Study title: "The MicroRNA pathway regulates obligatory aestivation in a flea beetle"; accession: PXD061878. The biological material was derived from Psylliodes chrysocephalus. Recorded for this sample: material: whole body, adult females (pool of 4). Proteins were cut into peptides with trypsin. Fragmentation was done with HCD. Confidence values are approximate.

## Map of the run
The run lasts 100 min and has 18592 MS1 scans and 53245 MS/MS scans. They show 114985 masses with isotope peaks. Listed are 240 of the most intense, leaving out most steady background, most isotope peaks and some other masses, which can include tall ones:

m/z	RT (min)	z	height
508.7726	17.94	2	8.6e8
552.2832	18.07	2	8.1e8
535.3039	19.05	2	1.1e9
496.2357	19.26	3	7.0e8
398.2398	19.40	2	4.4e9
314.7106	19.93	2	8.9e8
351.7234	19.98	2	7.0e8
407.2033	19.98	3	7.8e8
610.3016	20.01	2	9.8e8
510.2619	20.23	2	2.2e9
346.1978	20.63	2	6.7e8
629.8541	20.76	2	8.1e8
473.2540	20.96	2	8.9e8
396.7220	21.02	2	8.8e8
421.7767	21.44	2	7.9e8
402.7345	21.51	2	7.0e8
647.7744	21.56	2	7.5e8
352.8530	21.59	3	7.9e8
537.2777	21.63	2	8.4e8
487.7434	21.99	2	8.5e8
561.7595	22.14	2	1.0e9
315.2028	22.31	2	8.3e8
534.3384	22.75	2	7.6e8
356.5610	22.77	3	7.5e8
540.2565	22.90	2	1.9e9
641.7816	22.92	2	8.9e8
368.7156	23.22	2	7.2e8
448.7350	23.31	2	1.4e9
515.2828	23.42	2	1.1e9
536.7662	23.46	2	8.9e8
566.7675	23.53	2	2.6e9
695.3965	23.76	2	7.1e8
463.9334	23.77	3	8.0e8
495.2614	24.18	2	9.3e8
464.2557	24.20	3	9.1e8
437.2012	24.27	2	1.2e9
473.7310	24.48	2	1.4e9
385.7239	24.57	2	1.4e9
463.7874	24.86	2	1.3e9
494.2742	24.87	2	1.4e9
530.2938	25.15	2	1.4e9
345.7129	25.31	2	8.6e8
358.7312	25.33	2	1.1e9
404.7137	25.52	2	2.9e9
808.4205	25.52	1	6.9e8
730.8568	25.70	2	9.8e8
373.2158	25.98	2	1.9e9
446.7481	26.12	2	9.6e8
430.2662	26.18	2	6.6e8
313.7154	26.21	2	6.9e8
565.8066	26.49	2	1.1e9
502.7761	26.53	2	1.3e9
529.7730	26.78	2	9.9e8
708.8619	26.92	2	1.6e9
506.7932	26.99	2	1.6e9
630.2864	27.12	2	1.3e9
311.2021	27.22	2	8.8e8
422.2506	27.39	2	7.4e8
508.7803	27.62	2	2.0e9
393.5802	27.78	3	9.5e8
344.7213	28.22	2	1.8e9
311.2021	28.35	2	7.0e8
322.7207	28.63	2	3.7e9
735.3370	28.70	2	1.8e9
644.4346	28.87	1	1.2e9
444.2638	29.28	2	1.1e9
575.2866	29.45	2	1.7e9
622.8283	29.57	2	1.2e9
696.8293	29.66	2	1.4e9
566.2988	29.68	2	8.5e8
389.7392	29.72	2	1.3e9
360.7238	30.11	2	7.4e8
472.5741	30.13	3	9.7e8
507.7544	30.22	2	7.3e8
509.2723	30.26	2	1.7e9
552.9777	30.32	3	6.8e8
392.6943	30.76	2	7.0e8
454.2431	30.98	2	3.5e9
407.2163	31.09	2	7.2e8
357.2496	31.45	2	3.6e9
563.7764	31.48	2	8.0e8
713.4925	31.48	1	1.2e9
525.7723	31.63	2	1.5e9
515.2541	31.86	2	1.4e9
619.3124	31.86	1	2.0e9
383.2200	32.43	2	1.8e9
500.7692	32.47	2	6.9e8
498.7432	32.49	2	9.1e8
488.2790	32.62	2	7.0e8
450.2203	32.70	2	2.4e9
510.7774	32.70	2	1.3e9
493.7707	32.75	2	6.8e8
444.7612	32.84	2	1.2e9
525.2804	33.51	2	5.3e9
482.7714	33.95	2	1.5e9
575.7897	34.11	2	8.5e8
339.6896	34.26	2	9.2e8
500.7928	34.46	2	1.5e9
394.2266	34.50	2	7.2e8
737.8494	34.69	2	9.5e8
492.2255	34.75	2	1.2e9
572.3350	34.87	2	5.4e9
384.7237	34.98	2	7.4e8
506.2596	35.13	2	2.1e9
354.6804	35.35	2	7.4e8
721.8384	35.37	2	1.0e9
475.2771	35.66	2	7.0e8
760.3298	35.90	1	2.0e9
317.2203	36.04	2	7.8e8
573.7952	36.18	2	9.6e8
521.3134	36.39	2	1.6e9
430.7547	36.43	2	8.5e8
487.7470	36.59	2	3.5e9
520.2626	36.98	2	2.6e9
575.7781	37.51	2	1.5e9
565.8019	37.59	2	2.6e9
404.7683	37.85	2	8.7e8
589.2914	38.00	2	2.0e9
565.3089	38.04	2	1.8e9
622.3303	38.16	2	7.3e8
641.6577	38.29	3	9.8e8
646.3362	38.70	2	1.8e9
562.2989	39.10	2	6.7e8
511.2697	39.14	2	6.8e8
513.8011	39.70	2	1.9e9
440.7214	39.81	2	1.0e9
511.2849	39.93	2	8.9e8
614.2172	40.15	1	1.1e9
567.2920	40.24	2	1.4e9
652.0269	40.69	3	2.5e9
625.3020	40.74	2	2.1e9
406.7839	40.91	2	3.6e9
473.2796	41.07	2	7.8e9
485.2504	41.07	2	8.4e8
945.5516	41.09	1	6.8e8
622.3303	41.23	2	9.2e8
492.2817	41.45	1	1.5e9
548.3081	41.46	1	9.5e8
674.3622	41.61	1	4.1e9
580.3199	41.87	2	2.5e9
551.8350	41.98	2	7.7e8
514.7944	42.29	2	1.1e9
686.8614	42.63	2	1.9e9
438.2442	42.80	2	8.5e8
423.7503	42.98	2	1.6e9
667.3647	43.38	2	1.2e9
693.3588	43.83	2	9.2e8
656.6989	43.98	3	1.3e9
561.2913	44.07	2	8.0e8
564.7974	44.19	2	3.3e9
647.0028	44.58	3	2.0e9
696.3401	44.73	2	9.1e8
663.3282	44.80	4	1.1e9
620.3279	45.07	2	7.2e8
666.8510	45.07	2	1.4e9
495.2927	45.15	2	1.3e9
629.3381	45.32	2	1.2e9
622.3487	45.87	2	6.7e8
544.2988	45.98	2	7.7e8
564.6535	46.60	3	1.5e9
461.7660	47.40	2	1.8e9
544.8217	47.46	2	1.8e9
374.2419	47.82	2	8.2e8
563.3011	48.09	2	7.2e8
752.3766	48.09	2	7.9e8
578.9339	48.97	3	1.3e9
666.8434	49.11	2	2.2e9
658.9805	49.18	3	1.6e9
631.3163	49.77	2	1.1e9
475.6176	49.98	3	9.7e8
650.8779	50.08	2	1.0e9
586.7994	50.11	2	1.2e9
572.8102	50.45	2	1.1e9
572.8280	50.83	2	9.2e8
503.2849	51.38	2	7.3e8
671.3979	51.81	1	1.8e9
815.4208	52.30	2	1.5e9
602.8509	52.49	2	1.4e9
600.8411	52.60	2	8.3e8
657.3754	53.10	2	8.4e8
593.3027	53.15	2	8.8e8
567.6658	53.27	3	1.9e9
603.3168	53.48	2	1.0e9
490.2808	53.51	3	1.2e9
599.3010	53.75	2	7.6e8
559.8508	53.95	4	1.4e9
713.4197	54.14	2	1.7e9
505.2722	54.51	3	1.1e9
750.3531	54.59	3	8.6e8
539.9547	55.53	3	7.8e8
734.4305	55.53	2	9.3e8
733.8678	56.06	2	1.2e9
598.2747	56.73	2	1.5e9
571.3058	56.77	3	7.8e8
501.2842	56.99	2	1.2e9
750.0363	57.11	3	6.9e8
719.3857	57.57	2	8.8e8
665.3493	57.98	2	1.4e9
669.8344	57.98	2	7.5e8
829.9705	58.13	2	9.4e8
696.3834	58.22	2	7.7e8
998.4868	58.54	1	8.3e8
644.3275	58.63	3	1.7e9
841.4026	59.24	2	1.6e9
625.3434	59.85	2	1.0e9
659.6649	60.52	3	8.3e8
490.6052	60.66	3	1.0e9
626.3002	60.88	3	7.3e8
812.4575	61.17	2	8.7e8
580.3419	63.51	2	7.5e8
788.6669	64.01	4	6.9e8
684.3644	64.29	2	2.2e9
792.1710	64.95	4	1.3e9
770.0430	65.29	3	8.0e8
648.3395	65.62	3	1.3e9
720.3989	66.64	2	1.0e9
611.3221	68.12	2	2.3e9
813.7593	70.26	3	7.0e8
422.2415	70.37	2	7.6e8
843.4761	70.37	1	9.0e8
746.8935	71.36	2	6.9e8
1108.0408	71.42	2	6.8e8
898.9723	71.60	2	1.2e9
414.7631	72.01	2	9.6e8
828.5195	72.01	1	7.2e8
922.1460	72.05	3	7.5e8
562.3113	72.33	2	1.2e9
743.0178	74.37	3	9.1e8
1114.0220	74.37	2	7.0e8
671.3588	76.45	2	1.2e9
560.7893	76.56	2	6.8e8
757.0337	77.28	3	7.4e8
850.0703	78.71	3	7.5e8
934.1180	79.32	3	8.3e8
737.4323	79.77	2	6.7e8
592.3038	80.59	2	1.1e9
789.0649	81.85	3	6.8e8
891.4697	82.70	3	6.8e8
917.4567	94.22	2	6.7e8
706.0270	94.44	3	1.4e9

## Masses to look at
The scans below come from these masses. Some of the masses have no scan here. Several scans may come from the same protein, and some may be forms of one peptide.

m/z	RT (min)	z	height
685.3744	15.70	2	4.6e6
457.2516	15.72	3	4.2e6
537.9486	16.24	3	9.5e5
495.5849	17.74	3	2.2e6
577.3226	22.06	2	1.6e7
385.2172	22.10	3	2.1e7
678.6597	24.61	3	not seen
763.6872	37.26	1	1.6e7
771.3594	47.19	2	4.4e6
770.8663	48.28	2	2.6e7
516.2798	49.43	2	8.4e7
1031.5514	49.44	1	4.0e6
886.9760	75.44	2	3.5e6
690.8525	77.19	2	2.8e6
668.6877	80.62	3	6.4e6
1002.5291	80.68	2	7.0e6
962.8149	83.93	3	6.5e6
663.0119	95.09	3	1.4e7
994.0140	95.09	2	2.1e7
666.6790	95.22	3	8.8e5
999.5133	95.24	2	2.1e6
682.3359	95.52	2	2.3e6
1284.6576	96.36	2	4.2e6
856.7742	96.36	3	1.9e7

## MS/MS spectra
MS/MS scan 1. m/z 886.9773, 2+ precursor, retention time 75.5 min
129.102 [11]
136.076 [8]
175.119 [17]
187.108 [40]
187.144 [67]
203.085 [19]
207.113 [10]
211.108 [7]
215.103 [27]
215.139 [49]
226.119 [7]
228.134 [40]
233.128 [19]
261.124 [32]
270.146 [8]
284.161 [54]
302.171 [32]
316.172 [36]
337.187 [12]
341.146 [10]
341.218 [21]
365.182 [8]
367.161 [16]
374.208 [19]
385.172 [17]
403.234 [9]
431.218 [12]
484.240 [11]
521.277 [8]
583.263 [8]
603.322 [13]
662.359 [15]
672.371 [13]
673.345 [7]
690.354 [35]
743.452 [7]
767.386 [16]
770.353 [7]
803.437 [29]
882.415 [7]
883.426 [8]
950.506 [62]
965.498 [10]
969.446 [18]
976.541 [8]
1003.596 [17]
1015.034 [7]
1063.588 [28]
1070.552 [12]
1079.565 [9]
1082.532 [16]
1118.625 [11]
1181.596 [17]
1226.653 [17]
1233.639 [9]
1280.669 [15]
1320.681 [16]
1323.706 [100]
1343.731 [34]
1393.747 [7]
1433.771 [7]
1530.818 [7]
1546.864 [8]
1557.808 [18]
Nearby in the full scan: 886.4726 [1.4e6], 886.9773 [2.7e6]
What each peak is: 175.119: y1 +R, 603.322: y5, 690.354: y6 +S, 803.437: y7 +L, 950.506: y8 +F, 1063.588: y9 +I, 1226.653: y10 +Y, 1323.706: y11 +P, 662.359: y11++, 1557.808: y13 +SF, 215.139: b2 +TI, 302.171: b3 +S, 284.161: b3-H2O, 187.144: a2, 233.128: int(PY-CO), 261.124: int(PY), 374.208: int(PYI), 521.277: int(FPYI), 136.076: imm Y
Assignment: TISFPYIFLSTQQAR with an M+1 precursor
Est. probability: 99%
From: Uncharacterized protein (PSYICH_LOCUS5299, A0A9P0CQF9)

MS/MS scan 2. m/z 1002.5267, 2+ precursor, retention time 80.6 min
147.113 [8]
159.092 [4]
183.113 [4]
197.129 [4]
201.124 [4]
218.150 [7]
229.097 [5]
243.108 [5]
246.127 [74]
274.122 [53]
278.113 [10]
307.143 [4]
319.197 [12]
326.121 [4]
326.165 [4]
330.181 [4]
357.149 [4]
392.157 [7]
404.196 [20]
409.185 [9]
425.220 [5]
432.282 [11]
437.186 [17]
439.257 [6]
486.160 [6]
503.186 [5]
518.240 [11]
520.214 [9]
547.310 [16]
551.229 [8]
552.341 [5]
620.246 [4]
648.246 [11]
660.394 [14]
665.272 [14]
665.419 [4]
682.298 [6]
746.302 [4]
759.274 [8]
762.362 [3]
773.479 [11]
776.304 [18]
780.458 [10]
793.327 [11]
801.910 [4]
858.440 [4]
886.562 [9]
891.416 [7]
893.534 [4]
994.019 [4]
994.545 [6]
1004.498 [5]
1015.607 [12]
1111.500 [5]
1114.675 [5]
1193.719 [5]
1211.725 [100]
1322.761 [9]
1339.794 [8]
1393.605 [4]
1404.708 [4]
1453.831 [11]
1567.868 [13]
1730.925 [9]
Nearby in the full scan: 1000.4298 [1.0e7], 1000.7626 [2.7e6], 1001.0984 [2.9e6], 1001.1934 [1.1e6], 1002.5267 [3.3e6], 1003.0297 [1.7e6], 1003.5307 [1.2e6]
What each peak is: 147.113: y1 +K, 218.150: y2 +A, 319.197: y3 +T, 432.282: y4 +L, 547.310: y5 +D, 660.394: y6 +L, 773.479: y7 +L, 886.562: y8 +L, 1015.607: y9 +E, 1114.675: y10 +V, 1211.725: y11 +P, 1339.794: y12 +Q, 1453.831: y13 +N, 1567.868: y14 +N, 1730.925: y15 +Y, 274.122: b2 +C(+57.02)I, 437.186: b3 +Y, 551.229: b4 +N, 665.272: b5 +N, 793.327: b6 +Q, 201.124: y2-NH3, 1193.719: y11-H2O, 1322.761: y12-NH3, 648.246: b5-NH3, 776.304: b6-NH3, 246.127: a2, 994.019: prec-NH3++, 197.129: int(PV), 243.108: int(NQ), 278.113: int(YN), 392.157: int(YNN), 439.257: int(PVEL), 520.214: int(YNNQ), 552.341: int(PVELL), 665.419: int(PVELLL)
Assignment: C(+57.02)IYNNQPVELLLDLTAK
Est. probability: 99%
From: Bleomycin hydrolase (PSYICH_LOCUS9097, A0A9P0CQS6)

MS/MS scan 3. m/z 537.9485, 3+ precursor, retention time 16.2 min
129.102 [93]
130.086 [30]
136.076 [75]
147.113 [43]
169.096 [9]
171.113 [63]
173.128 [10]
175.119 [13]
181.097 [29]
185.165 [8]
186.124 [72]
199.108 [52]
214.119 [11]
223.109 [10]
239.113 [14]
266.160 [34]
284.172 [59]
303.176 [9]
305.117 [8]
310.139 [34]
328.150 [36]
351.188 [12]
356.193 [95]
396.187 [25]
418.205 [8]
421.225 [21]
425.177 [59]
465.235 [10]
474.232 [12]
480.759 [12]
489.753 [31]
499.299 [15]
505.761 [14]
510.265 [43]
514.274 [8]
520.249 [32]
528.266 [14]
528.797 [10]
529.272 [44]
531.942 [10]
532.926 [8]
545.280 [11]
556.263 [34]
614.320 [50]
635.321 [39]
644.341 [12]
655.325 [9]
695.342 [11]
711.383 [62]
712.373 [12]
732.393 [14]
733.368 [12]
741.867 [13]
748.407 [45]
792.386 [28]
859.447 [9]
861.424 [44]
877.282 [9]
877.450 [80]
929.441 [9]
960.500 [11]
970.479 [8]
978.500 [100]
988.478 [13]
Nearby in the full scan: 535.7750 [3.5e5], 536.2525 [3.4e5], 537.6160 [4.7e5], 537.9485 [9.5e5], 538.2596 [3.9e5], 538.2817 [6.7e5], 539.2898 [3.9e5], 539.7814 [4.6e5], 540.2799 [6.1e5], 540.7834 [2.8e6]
What each peak is: 147.113: y1 +K, 284.172: y2 +H, 545.280: y4 +FN, 644.341: y5 +V, 505.761: y8++ +TQH, 741.867: y12++, 129.102: y1-H2O, 130.086: y1-NH3, 266.160: y2-H2O, 655.325: b11-H2O++, 531.942: prec-NH3+++
Assignment: KTLEETQHVFNHK with an M+1 precursor
Est. probability: 90%
From: Bleomycin hydrolase (PSYICH_LOCUS9097, A0A9P0CQS6)

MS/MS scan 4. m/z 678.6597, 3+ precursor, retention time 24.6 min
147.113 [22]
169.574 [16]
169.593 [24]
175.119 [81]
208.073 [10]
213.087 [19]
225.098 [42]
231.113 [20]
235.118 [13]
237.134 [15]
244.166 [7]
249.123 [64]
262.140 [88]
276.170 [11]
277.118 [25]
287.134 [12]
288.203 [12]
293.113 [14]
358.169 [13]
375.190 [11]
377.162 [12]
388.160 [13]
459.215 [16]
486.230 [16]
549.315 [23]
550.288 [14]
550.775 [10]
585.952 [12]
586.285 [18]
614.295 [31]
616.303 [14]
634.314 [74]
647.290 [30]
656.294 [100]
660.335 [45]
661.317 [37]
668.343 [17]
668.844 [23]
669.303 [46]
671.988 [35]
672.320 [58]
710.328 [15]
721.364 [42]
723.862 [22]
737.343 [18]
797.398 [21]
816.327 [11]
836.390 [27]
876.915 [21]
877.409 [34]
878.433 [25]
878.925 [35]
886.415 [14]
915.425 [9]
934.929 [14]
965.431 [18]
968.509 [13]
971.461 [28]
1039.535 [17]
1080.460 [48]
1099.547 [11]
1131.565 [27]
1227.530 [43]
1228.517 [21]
What each peak is: 147.113: y1 +K, 262.140: y2 +D, 377.162: y3 +D, 737.343: y6 +FNV, 971.461: y8 +PH, 486.230: y8++, 1099.547: y9 +K, 550.288: y9++, 668.343: y11++ +HV, 878.433: y14++ +YEQ, 585.952: y14+++, 277.118: b2 +EF, 459.215: y4-NH3, 287.134: y5-NH3++, 723.862: y12-NH3++, 816.327: b6-H2O, 876.915: b14-H2O++, 877.409: b14-NH3++, 934.929: b15-NH3++, 249.123: a2, 671.988: prec-H2O+++, 672.320: prec-NH3+++, 710.328: int(PHFNVD), 586.285: y14+++ 13C, 668.844: y11++ 13C
Assignment: EFYEQHVKPHFNVDDK with an M+2 precursor
Est. probability: 99%
From: Bleomycin hydrolase (PSYICH_LOCUS9097, A0A9P0CQS6)

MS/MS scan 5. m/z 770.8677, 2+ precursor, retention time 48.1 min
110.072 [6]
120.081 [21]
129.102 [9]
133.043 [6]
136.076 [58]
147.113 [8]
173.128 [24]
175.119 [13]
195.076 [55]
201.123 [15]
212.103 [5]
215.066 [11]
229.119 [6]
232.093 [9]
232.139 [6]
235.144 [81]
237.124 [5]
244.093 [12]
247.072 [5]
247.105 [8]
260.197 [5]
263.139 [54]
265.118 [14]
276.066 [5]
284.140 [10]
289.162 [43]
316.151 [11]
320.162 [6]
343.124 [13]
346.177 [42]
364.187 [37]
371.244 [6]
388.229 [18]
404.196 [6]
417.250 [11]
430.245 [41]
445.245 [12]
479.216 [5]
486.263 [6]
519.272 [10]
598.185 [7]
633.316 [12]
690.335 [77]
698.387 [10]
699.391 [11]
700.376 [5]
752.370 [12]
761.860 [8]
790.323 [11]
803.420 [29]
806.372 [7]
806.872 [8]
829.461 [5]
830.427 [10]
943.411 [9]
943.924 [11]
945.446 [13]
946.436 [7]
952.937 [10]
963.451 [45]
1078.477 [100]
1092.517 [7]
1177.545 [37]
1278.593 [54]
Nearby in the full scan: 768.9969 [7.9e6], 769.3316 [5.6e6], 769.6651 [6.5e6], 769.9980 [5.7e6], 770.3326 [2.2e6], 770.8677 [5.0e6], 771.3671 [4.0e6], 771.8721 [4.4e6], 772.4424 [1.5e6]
What each peak is: 175.119: y1 +R, 232.139: y2 +G, 289.162: y3 +G, 388.229: y4 +V, 519.272: y5 +M, 633.316: y6 +N, 690.335: y7 +G, 803.420: y8 +L, 963.451: y9 +C(+57.02), 1078.477: y10 +D, 1177.545: y11 +V, 1278.593: y12 +T, 263.139: b2 +VY, 364.187: b3 +T, 346.177: b3-H2O, 445.245: b4-H2O, 235.144: a2, 761.860: prec-H2O++, 173.128: int(TV-CO), 201.123: int(TV), 237.124: int(YT-CO), 265.118: int(YT), 276.066: int(DC(+57.02)), 316.151: int(TVD), 479.216: int(YTVD), 133.043: imm C(cam), 136.076: imm Y
Assignment: VYTVDC(+57.02)LGNMVGGR
Est. probability: 99%
From: Bleomycin hydrolase (PSYICH_LOCUS9097, A0A9P0CQS6)

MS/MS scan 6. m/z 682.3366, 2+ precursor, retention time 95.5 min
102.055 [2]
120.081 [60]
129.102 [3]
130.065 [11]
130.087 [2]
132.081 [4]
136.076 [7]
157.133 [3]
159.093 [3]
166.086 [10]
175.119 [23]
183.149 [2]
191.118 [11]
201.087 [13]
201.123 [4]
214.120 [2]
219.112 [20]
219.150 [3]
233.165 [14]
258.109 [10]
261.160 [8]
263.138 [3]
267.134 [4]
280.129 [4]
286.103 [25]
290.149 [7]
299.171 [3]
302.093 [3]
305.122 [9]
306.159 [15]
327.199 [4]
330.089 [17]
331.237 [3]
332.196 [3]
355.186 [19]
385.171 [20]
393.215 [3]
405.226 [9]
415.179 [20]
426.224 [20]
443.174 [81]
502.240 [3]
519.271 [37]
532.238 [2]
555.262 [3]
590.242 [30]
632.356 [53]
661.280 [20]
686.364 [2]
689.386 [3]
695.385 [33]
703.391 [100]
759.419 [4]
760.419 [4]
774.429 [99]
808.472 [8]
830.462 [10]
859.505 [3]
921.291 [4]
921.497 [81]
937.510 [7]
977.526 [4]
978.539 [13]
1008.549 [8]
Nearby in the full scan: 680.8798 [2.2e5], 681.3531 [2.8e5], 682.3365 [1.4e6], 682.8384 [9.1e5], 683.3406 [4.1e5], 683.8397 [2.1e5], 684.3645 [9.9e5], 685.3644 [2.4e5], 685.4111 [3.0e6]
What each peak is: 175.119: y1 +R, 306.159: y2 +M, 405.226: y3 +V, 519.271: y4 +N, 632.356: y5 +L, 703.391: y6 +A, 774.429: y7 +A, 921.497: y8 +F, 330.089: b2 +C(+39.99)W, 443.174: b3 +I, 590.242: b4 +F, 661.280: b5 +A, 502.240: y4-NH3, 686.364: y6-NH3, 302.093: a2, 415.179: a3, 191.118: int(FA-CO), 214.120: int(NV), 219.112: int(FA), 233.165: int(IF-CO), 261.160: int(IF), 290.149: int(FAA), 299.171: int(ALN), 332.196: int(IFA), 120.081: imm F, 159.093: imm W
Assignment: C(+39.99)WIFAALNVMR
Est. probability: 75%
From: Bleomycin hydrolase (PSYICH_LOCUS9097, A0A9P0CQS6), if the peptide is right

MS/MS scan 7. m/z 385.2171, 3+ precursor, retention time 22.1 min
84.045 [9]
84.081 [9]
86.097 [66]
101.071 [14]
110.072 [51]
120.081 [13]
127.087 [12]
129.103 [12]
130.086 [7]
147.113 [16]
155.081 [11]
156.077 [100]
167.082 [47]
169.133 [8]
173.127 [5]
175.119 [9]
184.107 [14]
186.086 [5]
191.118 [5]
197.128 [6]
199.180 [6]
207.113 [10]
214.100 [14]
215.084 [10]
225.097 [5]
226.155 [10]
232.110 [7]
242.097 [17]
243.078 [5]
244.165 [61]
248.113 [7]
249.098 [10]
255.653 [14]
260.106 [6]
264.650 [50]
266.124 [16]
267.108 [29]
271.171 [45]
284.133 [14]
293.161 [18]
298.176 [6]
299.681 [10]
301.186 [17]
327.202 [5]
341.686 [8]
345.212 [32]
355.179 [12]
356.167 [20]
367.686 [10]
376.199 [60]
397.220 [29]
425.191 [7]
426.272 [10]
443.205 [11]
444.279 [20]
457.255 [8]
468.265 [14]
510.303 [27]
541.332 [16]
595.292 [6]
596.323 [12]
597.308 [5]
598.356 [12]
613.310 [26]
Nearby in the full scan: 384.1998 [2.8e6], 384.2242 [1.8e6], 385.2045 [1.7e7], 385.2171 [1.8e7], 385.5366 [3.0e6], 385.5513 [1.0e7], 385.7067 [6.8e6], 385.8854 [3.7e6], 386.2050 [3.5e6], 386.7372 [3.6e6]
What each peak is: 147.113: y1 +K, 244.165: y2 +P, 345.212: y3 +T, 444.279: y4 +V, 541.332: y5 +P, 271.171: y5++, 598.356: y6 +G, 299.681: y6++, 468.265: y9++ +HSI, 356.167: b3 +AFH, 443.205: b4 +S, 613.310: b6 +IG, 129.103: y1-H2O, 130.086: y1-NH3, 226.155: y2-H2O, 327.202: y3-H2O, 426.272: y4-H2O, 425.191: b4-H2O, 595.292: b6-H2O, 191.118: a2, 298.176: int(PVT), 84.081: imm K-NH3, 86.097: imm L/I, 110.072: imm H, 120.081: imm F
Assignment: AFHSIGPVTPK
Est. probability: 99%
From: Bleomycin hydrolase (PSYICH_LOCUS9097, A0A9P0CQS6)

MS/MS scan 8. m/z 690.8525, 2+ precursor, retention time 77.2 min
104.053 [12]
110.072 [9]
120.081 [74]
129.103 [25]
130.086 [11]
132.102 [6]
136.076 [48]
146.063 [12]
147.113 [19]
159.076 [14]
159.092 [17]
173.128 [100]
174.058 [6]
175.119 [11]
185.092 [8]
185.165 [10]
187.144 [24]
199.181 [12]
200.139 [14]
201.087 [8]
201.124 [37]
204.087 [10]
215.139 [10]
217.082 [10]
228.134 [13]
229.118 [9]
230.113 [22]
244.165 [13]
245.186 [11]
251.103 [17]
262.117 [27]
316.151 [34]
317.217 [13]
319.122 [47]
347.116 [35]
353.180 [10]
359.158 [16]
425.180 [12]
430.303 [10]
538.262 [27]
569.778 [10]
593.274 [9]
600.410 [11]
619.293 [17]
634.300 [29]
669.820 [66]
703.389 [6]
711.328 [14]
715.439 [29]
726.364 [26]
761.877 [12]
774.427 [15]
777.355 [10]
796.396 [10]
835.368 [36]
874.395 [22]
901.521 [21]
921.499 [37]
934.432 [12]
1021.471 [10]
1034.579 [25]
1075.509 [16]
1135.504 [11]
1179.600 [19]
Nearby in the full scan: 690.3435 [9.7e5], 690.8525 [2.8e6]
What each peak is: 175.119: y1 +R, 703.389: y6, 774.427: y7 +A, 921.499: y8 +F, 1034.579: y9 +I, 347.116: b2 +C(+57.02)W, 319.122: a2, 104.053: imm M, 120.081: imm F, 159.092: imm W
Assignment: C(+57.02)WIFAALNVMR
Est. probability: 70%
From: Bleomycin hydrolase (PSYICH_LOCUS9097, A0A9P0CQS6), if the peptide is right

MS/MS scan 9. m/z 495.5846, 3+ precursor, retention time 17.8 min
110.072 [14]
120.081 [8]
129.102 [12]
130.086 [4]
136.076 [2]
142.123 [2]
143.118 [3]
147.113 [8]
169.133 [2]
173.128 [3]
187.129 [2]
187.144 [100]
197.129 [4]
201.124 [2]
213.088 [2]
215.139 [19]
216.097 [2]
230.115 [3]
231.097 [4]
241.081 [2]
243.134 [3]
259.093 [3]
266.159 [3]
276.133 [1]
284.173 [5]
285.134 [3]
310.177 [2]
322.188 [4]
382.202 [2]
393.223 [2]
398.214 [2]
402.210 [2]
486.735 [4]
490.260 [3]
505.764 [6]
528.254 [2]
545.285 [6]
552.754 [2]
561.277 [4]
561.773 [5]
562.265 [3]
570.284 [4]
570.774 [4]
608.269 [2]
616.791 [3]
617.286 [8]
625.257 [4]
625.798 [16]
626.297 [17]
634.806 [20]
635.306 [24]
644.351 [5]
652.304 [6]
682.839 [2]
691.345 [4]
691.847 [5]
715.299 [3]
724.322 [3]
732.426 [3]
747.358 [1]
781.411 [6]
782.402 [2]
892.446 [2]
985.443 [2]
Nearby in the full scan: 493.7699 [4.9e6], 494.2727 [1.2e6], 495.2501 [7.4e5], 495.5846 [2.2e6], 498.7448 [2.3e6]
What each peak is: 147.113: y1 +K, 284.173: y2 +H, 398.214: y3 +N, 545.285: y4 +F, 644.351: y5 +V, 781.411: y6 +H, 505.764: y8++ +TQ, 570.284: y9++ +E, 634.806: y10++ +E, 691.345: y11++ +L, 215.139: b2 +TL, 129.102: y1-H2O, 130.086: y1-NH3, 266.159: y2-H2O, 528.254: y4-NH3, 892.446: y7-NH3, 561.277: y9-H2O++, 561.773: y9-NH3++, 625.798: y10-H2O++, 626.297: y10-NH3++, 682.839: y11-NH3++, 197.129: b2-H2O, 187.144: a2, 213.088: int(ET-H2O), 230.115: int(TQ), 231.097: int(ET), 241.081: int(EE-H2O), 243.134: int(LE), 259.093: int(EE), 110.072: imm H, 120.081: imm F, 635.306: y10++ 13C, 691.847: y11++ 13C
Assignment: TLEETQHVFNHK with an M+2 precursor
Est. probability: 99%
From: Bleomycin hydrolase (PSYICH_LOCUS9097, A0A9P0CQS6)

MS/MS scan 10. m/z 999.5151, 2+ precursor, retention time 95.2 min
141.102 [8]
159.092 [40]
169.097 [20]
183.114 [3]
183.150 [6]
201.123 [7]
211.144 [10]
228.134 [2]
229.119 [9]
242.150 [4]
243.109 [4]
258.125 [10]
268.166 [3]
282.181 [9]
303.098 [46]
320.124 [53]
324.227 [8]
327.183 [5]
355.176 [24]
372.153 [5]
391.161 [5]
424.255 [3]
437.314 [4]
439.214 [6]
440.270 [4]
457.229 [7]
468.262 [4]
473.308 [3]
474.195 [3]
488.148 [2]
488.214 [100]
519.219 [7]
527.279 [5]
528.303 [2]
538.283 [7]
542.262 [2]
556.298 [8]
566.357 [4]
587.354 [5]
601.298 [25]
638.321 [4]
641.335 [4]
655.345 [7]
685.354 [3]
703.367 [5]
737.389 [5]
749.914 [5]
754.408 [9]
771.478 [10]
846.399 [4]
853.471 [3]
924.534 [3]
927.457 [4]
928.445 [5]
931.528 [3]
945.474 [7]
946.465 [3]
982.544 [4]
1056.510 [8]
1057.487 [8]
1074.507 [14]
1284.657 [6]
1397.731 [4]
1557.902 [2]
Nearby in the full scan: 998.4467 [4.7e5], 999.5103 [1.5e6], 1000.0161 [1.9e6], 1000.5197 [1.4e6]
What each peak is: 320.124: y2 +WD, 391.161: y3 +A, 488.214: y4 +P, 601.298: y5 +L, 229.119: b2 +EV, 457.229: b4 +LD, 556.298: b5 +V, 703.367: b6 +F, 945.474: b8 +NQ, 1074.507: b9 +E, 1284.657: b11 +PI, 1397.731: b12 +I, 439.214: b4-H2O, 538.283: b5-H2O, 685.354: b6-H2O, 927.457: b8-H2O, 928.445: b8-NH3, 1056.510: b9-H2O, 1057.487: b9-NH3, 201.123: a2, 528.303: a5, 141.102: int(PA-CO), 169.097: int(PA), 183.150: int(PI-CO), 211.144: int(PI), 243.109: int(NQ), 258.125: int(AW), 282.181: int(LPA), 324.227: int(PII), 355.176: int(PAW), 372.153: int(NQE), 437.314: int(PIIL), 468.262: int(LPAW), 519.219: int(FNQE), 159.092: imm W
Assignment: EVLDVFNQEPIILPAWD
Est. probability: 99%
From: Bleomycin hydrolase (PSYICH_LOCUS9097, A0A9P0CQS6)

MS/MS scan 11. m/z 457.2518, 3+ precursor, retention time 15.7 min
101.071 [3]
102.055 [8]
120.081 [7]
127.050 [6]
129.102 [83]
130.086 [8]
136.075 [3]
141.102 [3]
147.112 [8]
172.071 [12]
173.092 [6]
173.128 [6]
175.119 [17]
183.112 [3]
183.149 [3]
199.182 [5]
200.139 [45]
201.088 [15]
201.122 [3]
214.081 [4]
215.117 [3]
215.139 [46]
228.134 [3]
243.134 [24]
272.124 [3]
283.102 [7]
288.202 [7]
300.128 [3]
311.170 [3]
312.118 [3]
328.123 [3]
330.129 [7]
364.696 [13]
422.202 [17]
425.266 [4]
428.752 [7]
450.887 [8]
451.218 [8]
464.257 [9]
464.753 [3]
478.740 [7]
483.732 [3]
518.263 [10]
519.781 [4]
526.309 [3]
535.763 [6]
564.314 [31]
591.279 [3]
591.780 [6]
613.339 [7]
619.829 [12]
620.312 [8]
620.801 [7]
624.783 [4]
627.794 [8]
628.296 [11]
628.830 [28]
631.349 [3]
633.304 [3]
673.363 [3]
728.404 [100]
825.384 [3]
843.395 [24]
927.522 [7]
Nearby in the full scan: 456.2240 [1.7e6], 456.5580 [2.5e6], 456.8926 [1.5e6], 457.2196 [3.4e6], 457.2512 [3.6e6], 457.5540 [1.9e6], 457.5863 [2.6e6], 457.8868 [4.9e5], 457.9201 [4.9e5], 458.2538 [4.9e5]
What each peak is: 175.119: y1 +R, 518.263: y4 +TNQ, 631.349: y5 +I, 728.404: y6 +P, 428.752: y7++ +K, 927.522: y8 +A, 564.314: y10++ +AE, 628.830: y11++ +E, 243.134: b2 +IE, 613.339: y5-H2O, 519.781: y9-H2O++, 619.829: y11-H2O++, 620.312: y11-NH3++, 215.139: a2, 173.092: int(EA-CO), 200.139: int(AK), 201.088: int(EA), 272.124: int(AEA), 312.118: int(EAE-H2O), 330.129: int(EAE), 101.071: imm Q, 102.055: imm E
Assignment: IEAEAKPITNQR
Est. probability: 99%
From: Bleomycin hydrolase (PSYICH_LOCUS9097, A0A9P0CQS6)

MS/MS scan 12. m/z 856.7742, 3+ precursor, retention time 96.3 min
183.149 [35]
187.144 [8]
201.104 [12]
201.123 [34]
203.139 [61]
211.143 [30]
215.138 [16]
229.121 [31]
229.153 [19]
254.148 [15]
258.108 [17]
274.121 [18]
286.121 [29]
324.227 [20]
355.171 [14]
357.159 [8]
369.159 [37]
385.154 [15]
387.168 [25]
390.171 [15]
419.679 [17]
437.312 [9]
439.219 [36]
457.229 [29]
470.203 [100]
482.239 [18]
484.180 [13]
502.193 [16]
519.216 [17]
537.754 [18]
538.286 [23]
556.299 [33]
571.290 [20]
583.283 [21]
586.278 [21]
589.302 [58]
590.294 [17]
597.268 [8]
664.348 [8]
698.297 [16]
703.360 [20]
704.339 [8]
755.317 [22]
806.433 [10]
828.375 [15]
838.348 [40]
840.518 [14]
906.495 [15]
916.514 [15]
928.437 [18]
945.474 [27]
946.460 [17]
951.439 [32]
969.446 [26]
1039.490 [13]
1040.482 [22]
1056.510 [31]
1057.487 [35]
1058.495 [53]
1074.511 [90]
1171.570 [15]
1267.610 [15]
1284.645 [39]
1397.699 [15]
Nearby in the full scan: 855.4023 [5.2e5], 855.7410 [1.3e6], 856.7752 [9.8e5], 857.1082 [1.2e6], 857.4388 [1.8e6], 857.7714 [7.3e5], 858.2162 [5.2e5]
Relative to scan 10, the neutral mass is about 570.29 Da heavier. Recurring here: that scan's b2, b4, b5, b6, b8, b9 and b11. Shifted by that mass: scan 10's y4 to 1058.495 (y10 here).
What each peak is: 203.139: y2 +LA, 589.302: y6, 704.339: y7 +D, 1058.495: y10 +PAW, 229.121: b2 +EV, 457.229: b4 +LD, 556.299: b5 +V, 703.360: b6 +F, 945.474: b8 +NQ, 1074.511: b9 +E, 1171.570: b10 +P, 1284.645: b11 +I, 571.290: y6-H2O, 1040.482: y10-H2O, 439.219: b4-H2O, 538.286: b5-H2O, 928.437: b8-NH3, 1056.510: b9-H2O, 1057.487: b9-NH3, 1267.610: b11-NH3, 201.123: a2, 183.149: int(PI-CO), 187.144: int(TL-CO), 211.143: int(PI), 215.138: int(TL), 258.108: int(QE), 286.121: int(PMG), 324.227: int(PII), 387.168: int(PMGT), 437.312: int(PIIL), 470.203: int(PAWD), 698.297: int(PAWDPM)
Assignment: EVLDVFNQEPIILPAWDPMGTLA
Est. probability: 99%
From: Bleomycin hydrolase (PSYICH_LOCUS9097, A0A9P0CQS6)

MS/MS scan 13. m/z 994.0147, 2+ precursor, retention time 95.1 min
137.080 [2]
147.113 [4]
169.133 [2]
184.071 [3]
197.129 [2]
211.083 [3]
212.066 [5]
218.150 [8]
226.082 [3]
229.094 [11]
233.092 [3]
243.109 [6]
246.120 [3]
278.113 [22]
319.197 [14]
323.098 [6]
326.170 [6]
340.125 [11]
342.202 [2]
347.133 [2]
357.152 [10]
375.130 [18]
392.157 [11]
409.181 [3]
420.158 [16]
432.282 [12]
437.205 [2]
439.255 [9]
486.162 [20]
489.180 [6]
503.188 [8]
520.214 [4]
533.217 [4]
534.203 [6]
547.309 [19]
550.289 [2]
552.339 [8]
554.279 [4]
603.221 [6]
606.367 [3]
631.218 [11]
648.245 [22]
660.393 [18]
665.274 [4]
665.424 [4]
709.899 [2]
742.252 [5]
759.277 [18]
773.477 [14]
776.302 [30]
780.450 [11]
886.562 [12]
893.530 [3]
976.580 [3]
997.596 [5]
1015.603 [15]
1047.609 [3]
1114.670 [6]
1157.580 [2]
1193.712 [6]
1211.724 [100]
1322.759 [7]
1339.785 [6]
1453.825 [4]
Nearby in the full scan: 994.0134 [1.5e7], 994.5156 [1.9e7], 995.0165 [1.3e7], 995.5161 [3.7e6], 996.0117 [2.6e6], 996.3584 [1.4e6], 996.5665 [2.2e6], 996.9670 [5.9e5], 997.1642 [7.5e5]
Relative to scan 2, the neutral mass is about 17.02 Da lighter. Shared peaks include scan 2's y6, y7, y8, y9, y10, y11, y12 and y13. Moved by the same mass: scan 2's b3 to 420.158, b4 to 534.203, b5 to 648.245, b6 to 776.302.
What each peak is: 147.113: y1 +K, 218.150: y2 +A, 319.197: y3 +T, 432.282: y4 +L, 547.309: y5 +D, 660.393: y6 +L, 773.477: y7 +L, 886.562: y8 +L, 1015.603: y9 +E, 1114.670: y10 +V, 1211.724: y11 +P, 606.367: y11++, 1339.785: y12 +Q, 1453.825: y13 +N, 420.158: b3 +C(+39.99)IY, 534.203: b4 +N, 648.245: b5 +N, 776.302: b6 +Q, 997.596: y9-H2O, 1193.712: y11-H2O, 1322.759: y12-NH3, 631.218: b5-NH3, 759.277: b6-NH3, 169.133: int(PV-CO), 197.129: int(PV), 229.094: int(NN), 243.109: int(NQ), 278.113: int(YN), 326.170: int(PVE), 342.202: int(VEL), 357.152: int(NNQ), 392.157: int(YNN), 439.255: int(PVEL), 520.214: int(YNNQ), 552.339: int(PVELL), 665.424: int(PVELLL)
Assignment: C(+39.99)IYNNQPVELLLDLTAK
Est. probability: 70%
From: Bleomycin hydrolase (PSYICH_LOCUS9097, A0A9P0CQS6), if the peptide is right

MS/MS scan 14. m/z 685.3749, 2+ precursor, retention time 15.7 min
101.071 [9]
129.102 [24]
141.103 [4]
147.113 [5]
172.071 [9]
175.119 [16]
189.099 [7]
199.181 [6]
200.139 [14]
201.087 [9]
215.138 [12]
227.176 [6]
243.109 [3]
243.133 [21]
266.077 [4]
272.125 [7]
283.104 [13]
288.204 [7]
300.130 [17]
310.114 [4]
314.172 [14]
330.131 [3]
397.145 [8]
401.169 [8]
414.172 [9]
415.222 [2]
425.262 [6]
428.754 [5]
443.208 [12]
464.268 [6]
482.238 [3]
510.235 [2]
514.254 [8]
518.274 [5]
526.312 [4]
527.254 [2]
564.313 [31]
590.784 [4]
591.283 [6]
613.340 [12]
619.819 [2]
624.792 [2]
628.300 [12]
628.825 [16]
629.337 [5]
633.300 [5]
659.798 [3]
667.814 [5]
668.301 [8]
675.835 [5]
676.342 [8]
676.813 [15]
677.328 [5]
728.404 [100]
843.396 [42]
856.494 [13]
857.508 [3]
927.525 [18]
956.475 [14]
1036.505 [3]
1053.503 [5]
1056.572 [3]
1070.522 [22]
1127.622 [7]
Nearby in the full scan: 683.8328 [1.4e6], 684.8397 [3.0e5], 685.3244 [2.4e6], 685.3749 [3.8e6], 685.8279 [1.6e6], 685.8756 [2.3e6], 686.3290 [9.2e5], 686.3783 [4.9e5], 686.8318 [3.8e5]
The same neutral mass as scan 11, in a different charge state and at about the same time. Recurring here: that scan's b2, y1, y4, y6, y7++, y8, y10++ and y11++.
What each peak is: 175.119: y1 +R, 518.274: y4 +TNQ, 728.404: y6 +PI, 856.494: y7 +K, 428.754: y7++, 927.525: y8 +A, 464.268: y8++, 1056.572: y9 +E, 1127.622: y10 +A, 564.313: y10++, 628.825: y11++ +E, 243.133: b2 +IE, 314.172: b3 +A, 443.208: b4 +E, 514.254: b5 +A, 613.340: y5-H2O, 619.819: y11-H2O++, 215.138: a2, 200.139: int(AK), 201.087: int(EA), 243.109: int(NQ), 272.125: int(AEA), 330.131: int(EAE), 401.169: int(EAEA), 101.071: imm Q
Assignment: IEAEAKPITNQR
Est. probability: 99%
From: Bleomycin hydrolase (PSYICH_LOCUS9097, A0A9P0CQS6)
Further peaks fit a co-eluting peptide: NGQNIDDSTHIR, charge 2, m/z 685.32; its peaks: 172.071: b2, 288.204: y2, 300.130: b3, 414.172: b4, 425.262: y3, 526.312: y4, 527.254: b5, 843.396: y7, 956.475: y8, 1070.522: y9

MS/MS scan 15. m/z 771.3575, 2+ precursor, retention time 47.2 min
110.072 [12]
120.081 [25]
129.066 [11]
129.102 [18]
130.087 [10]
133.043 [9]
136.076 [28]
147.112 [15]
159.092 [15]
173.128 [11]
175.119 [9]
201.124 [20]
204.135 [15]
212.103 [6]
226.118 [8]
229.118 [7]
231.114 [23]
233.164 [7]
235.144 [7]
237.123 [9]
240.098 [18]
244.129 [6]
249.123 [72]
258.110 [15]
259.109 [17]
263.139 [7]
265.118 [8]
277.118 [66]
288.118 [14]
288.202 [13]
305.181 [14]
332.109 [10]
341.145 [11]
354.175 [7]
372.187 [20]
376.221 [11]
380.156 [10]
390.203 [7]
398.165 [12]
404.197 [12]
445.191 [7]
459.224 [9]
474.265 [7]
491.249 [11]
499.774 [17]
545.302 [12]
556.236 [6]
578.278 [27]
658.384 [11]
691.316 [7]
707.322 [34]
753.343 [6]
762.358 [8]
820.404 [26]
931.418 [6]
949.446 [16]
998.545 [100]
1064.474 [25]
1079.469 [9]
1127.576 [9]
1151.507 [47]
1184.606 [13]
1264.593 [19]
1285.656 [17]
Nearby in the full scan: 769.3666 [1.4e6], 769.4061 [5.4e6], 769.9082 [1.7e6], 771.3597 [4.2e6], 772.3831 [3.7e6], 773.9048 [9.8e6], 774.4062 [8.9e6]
What each peak is: 175.119: y1 +R, 691.316: y7, 1079.469: y10 +DC(+57.02)L, 263.139: b2 +VY, 578.278: b5 +TVD, 235.144: a2, 762.358: prec-H2O++, 133.043: imm C(cam), 136.076: imm Y
Assignment: VYTVDC(+57.02)LGN(+0.98)MVGGR
Est. probability: 35%
Alternatives: FTC(+57.02)NSVIDIQC(+57.02)GK (confidence 5%)
The evidence is split between these peptides.
From: Bleomycin hydrolase (PSYICH_LOCUS9097, A0A9P0CQS6), if the peptide is right

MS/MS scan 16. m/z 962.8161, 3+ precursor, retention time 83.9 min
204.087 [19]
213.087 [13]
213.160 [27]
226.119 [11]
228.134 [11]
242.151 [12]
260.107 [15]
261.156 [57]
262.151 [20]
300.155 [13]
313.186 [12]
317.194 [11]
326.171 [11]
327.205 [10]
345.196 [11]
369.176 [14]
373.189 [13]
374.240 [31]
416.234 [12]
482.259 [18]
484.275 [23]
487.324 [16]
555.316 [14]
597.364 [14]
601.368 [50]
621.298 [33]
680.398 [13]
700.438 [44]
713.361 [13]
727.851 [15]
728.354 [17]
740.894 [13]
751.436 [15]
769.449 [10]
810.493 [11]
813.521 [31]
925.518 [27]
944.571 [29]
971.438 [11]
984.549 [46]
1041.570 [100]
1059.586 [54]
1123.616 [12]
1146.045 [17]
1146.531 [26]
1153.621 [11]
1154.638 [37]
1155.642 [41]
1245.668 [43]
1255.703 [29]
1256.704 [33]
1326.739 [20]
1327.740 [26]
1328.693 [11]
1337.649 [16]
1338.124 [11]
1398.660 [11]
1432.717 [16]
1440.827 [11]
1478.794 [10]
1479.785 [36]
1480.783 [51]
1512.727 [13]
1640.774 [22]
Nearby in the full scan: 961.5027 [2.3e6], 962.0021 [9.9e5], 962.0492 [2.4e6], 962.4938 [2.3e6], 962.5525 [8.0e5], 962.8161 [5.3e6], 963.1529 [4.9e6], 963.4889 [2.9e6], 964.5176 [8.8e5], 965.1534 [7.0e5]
What each peak is: 261.156: y2 +NK, 374.240: y3 +I, 487.324: y4 +L, 601.368: y5 +N, 700.438: y6 +V, 813.521: y7 +L, 944.571: y8 +M, 1059.586: y9 +D, 1245.668: y10 +W, 213.160: b2 +LV, 810.493: b7, 925.518: b8 +D, 1123.616: b10 +PT, 1398.660: b12 +C(+57.02)D, 728.354: b13++ +G, 1512.727: b14 +G, 1640.774: b15 +Q, 971.438: b17++ +WD, 1041.570: y9-H2O, 213.087: int(DP), 228.134: int(NL), 327.205: int(LVN)
Assignment: LVSFLLHDPTC(+57.02)DGGQWDMLVNLINK with an M+1 precursor
Est. probability: 99%
From: Bleomycin hydrolase (PSYICH_LOCUS9097, A0A9P0CQS6)

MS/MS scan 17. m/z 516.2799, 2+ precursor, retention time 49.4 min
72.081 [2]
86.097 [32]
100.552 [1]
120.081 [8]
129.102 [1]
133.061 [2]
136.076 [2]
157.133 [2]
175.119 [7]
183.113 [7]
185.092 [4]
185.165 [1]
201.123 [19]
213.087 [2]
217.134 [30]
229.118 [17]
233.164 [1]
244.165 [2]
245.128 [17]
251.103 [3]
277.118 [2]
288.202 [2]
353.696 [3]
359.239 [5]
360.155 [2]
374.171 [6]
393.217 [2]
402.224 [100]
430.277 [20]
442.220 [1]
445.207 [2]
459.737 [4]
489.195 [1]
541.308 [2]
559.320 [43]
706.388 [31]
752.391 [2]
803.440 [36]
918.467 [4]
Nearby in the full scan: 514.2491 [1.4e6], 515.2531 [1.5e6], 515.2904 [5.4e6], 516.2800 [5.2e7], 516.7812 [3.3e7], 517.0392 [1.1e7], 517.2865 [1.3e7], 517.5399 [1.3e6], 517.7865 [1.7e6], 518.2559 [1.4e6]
What each peak is: 175.119: y1 +R, 288.202: y2 +L, 359.239: y3 +A, 430.277: y4 +A, 559.320: y5 +E, 706.388: y6 +F, 353.696: y6++, 803.440: y7 +P, 402.224: y7++, 918.467: y8 +D, 459.737: y8++, 229.118: b2 +ID, 541.308: y5-H2O, 393.217: y7-H2O++, 201.123: a2, 185.092: int(DP-CO), 213.087: int(DP), 217.134: int(PF-CO), 245.128: int(PF), 277.118: int(FE), 360.155: int(DPF), 374.171: int(PFE), 445.207: int(PFEA), 489.195: int(DPFE), 86.097: imm L/I, 120.081: imm F
Assignment: IDPFEAALR
Est. probability: 99%
From: Bleomycin hydrolase (PSYICH_LOCUS9097, A0A9P0CQS6)

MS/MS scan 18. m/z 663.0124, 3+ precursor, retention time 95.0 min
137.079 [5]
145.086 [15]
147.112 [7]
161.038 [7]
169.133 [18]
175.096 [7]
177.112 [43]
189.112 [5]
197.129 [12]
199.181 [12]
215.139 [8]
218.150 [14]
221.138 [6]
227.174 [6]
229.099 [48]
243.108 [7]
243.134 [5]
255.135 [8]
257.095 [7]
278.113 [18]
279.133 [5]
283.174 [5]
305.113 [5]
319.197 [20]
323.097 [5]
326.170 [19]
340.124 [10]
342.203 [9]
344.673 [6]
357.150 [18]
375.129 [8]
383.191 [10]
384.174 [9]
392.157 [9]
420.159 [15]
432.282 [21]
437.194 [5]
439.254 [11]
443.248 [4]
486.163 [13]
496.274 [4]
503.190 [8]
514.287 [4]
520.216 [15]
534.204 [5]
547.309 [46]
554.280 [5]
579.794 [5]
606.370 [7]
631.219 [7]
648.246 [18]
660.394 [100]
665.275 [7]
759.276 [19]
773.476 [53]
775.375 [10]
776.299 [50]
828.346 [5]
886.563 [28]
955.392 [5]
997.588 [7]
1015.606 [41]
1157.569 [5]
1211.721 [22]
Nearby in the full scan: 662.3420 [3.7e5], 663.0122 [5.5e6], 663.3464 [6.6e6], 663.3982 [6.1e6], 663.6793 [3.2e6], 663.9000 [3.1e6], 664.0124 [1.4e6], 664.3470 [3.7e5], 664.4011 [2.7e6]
Against scan 2, the neutral mass is about 17.02 Da lighter. Recurring here: that scan's y3, y4, y5, y6, y7, y8, y9 and y11. Moved by the same mass: that scan's b2 to 257.095, b3 to 420.159, b4 to 534.204, b5 to 648.246, b6 to 776.299.
What each peak is: 147.112: y1 +K, 218.150: y2 +A, 319.197: y3 +T, 432.282: y4 +L, 547.309: y5 +D, 660.394: y6 +L, 773.476: y7 +L, 886.563: y8 +L, 1015.606: y9 +E, 1211.721: y11 +PV, 606.370: y11++, 257.095: b2 +C(+39.99)I, 420.159: b3 +Y, 534.204: b4 +N, 648.246: b5 +N, 776.299: b6 +Q, 997.588: y9-H2O, 631.219: b5-NH3, 759.276: b6-NH3, 955.392: b8-NH3, 229.099: a2, 169.133: int(PV-CO), 197.129: int(PV), 199.181: int(LL-CO), 215.139: int(LT), 227.174: int(LL), 243.108: int(NQ), 243.134: int(EL), 278.113: int(YN), 326.170: int(PVE), 342.203: int(VEL), 357.150: int(NNQ), 392.157: int(YNN), 439.254: int(PVEL), 443.248: int(LDLT), 520.216: int(YNNQ)
Assignment: C(+39.99)IYNNQPVELLLDLTAK
Est. probability: 75%
From: Bleomycin hydrolase (PSYICH_LOCUS9097, A0A9P0CQS6), if the peptide is right

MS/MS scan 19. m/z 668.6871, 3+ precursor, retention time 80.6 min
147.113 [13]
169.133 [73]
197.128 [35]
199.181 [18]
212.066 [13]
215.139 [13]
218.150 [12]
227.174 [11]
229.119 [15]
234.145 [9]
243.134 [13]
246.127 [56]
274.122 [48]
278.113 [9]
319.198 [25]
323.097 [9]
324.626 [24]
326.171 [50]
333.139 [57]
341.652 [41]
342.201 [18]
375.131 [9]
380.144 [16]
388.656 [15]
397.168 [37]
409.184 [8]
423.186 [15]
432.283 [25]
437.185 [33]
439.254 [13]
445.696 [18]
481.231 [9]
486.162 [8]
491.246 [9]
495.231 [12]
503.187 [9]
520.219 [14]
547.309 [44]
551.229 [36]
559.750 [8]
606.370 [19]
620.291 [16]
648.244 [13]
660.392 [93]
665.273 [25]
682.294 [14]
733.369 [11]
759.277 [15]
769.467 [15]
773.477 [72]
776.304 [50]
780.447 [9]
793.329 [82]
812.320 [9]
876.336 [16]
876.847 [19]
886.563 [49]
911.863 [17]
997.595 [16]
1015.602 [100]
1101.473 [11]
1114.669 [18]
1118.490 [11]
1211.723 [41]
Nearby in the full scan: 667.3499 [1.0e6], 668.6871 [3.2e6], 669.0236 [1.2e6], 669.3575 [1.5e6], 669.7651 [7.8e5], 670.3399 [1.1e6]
The same neutral mass as scan 2, at another charge and at about the same time. Shared peaks include scan 2's y4, y5, y6, y7, y8, y9, y10 and y11.
What each peak is: 147.113: y1 +K, 218.150: y2 +A, 319.198: y3 +T, 432.283: y4 +L, 547.309: y5 +D, 660.392: y6 +L, 773.477: y7 +L, 886.563: y8 +L, 1015.602: y9 +E, 1114.669: y10 +V, 1211.723: y11 +P, 606.370: y11++, 274.122: b2 +C(+57.02)I, 437.185: b3 +Y, 551.229: b4 +N, 665.273: b5 +N, 793.329: b6 +Q, 1118.490: b9 +PVE, 997.595: y9-H2O, 648.244: b5-NH3, 776.304: b6-NH3, 1101.473: b9-NH3, 246.127: a2, 169.133: int(PV-CO), 197.128: int(PV), 199.181: int(LL-CO), 215.139: int(LT), 227.174: int(LL), 229.119: int(VE), 243.134: int(EL), 278.113: int(YN), 326.171: int(PVE), 342.201: int(VEL), 439.254: int(PVEL), 520.219: int(YNNQ)
Assignment: C(+57.02)IYNNQPVELLLDLTAK
Est. probability: 99%
From: Bleomycin hydrolase (PSYICH_LOCUS9097, A0A9P0CQS6)

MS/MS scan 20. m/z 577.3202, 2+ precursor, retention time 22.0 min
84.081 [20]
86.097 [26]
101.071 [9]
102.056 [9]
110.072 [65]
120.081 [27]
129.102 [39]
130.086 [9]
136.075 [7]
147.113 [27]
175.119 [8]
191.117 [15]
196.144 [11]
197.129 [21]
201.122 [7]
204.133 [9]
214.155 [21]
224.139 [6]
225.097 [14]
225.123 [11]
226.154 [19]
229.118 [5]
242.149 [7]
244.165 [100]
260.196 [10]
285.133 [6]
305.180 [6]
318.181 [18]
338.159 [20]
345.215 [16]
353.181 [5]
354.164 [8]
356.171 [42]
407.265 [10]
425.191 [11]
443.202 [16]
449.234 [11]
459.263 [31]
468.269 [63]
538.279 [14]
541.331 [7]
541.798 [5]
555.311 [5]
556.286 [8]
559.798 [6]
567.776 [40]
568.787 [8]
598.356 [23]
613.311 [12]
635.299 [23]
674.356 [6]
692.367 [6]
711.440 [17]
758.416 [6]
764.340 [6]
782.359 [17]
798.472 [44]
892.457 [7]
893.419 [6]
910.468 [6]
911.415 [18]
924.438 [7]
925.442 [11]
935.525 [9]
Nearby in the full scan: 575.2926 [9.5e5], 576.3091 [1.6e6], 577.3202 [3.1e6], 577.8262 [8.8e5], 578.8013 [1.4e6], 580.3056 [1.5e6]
The same neutral mass as scan 7, in a different charge state and at about the same time. The peaks in common include that scan's b4, b6, y1, y2, y3, y5, y6 and y9++.
What each peak is: 147.113: y1 +K, 244.165: y2 +P, 345.215: y3 +T, 541.331: y5 +PV, 598.356: y6 +G, 711.440: y7 +I, 798.472: y8 +S, 935.525: y9 +H, 468.269: y9++, 541.798: y10++ +F, 356.171: b3 +AFH, 443.202: b4 +S, 556.286: b5 +I, 613.311: b6 +G, 129.102: y1-H2O, 130.086: y1-NH3, 226.154: y2-H2O, 459.263: y9-H2O++, 338.159: b3-H2O, 425.191: b4-H2O, 538.279: b5-H2O, 191.117: a2, 197.129: int(PV), 201.122: int(SI), 225.097: int(HS), 285.133: int(FH), 84.081: imm K-NH3, 86.097: imm L/I, 110.072: imm H, 120.081: imm F
Assignment: AFHSIGPVTPK
Est. probability: 99%
From: Bleomycin hydrolase (PSYICH_LOCUS9097, A0A9P0CQS6)

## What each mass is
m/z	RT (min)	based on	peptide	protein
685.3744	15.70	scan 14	IEAEAKPITNQR	Bleomycin hydrolase (A0A9P0CQS6)
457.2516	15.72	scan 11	IEAEAKPITNQR	Bleomycin hydrolase (A0A9P0CQS6)
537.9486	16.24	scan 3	KTLEETQHVFNHK with an M+1 precursor	Bleomycin hydrolase (A0A9P0CQS6)
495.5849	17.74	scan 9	TLEETQHVFNHK with an M+2 precursor	Bleomycin hydrolase (A0A9P0CQS6)
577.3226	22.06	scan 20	AFHSIGPVTPK	Bleomycin hydrolase (A0A9P0CQS6)
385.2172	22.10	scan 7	AFHSIGPVTPK	Bleomycin hydrolase (A0A9P0CQS6)
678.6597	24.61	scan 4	EFYEQHVKPHFNVDDK with an M+2 precursor	Bleomycin hydrolase (A0A9P0CQS6)
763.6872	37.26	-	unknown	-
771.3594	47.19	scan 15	VYTVDC(+57.02)LGN(+0.98)MVGGR (only a guess)	Bleomycin hydrolase (A0A9P0CQS6), if the peptide is right
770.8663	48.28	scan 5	VYTVDC(+57.02)LGNMVGGR	Bleomycin hydrolase (A0A9P0CQS6)
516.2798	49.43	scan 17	IDPFEAALR	Bleomycin hydrolase (A0A9P0CQS6)
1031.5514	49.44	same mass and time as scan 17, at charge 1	IDPFEAALR	Bleomycin hydrolase (A0A9P0CQS6)
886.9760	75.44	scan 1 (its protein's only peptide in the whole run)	TISFPYIFLSTQQAR with an M+1 precursor	Uncharacterized protein (A0A9P0CQF9) (rests on one peptide)
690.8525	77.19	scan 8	C(+57.02)WIFAALNVMR (uncertain)	Bleomycin hydrolase (A0A9P0CQS6), if the peptide is right
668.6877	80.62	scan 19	C(+57.02)IYNNQPVELLLDLTAK	Bleomycin hydrolase (A0A9P0CQS6)
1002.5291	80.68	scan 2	C(+57.02)IYNNQPVELLLDLTAK	Bleomycin hydrolase (A0A9P0CQS6)
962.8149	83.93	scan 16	LVSFLLHDPTC(+57.02)DGGQWDMLVNLINK with an M+1 precursor	Bleomycin hydrolase (A0A9P0CQS6)
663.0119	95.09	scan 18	C(+39.99)IYNNQPVELLLDLTAK (uncertain)	Bleomycin hydrolase (A0A9P0CQS6), if the peptide is right
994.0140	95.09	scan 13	C(+39.99)IYNNQPVELLLDLTAK (uncertain)	Bleomycin hydrolase (A0A9P0CQS6), if the peptide is right
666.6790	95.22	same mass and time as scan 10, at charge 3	EVLDVFNQEPIILPAWD	Bleomycin hydrolase (A0A9P0CQS6)
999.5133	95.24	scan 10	EVLDVFNQEPIILPAWD	Bleomycin hydrolase (A0A9P0CQS6)
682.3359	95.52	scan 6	C(+39.99)WIFAALNVMR (uncertain)	Bleomycin hydrolase (A0A9P0CQS6), if the peptide is right
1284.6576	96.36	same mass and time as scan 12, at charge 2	EVLDVFNQEPIILPAWDPMGTLA	Bleomycin hydrolase (A0A9P0CQS6)
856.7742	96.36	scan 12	EVLDVFNQEPIILPAWDPMGTLA	Bleomycin hydrolase (A0A9P0CQS6)

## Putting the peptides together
- Scans 2, 3, 4, 5, 7, 9, 10, 11, 12, 14, 16, 17, 19 and 20: 11 peptides of Bleomycin hydrolase (PSYICH_LOCUS9097, A0A9P0CQS6). These scans cover residues 39-47, 49-73, 137-161, 246-272, 288-301, 303-319 and 436-458 of its 459 residues. Scans 6, 8, 13, 15 and 18 may belong here too.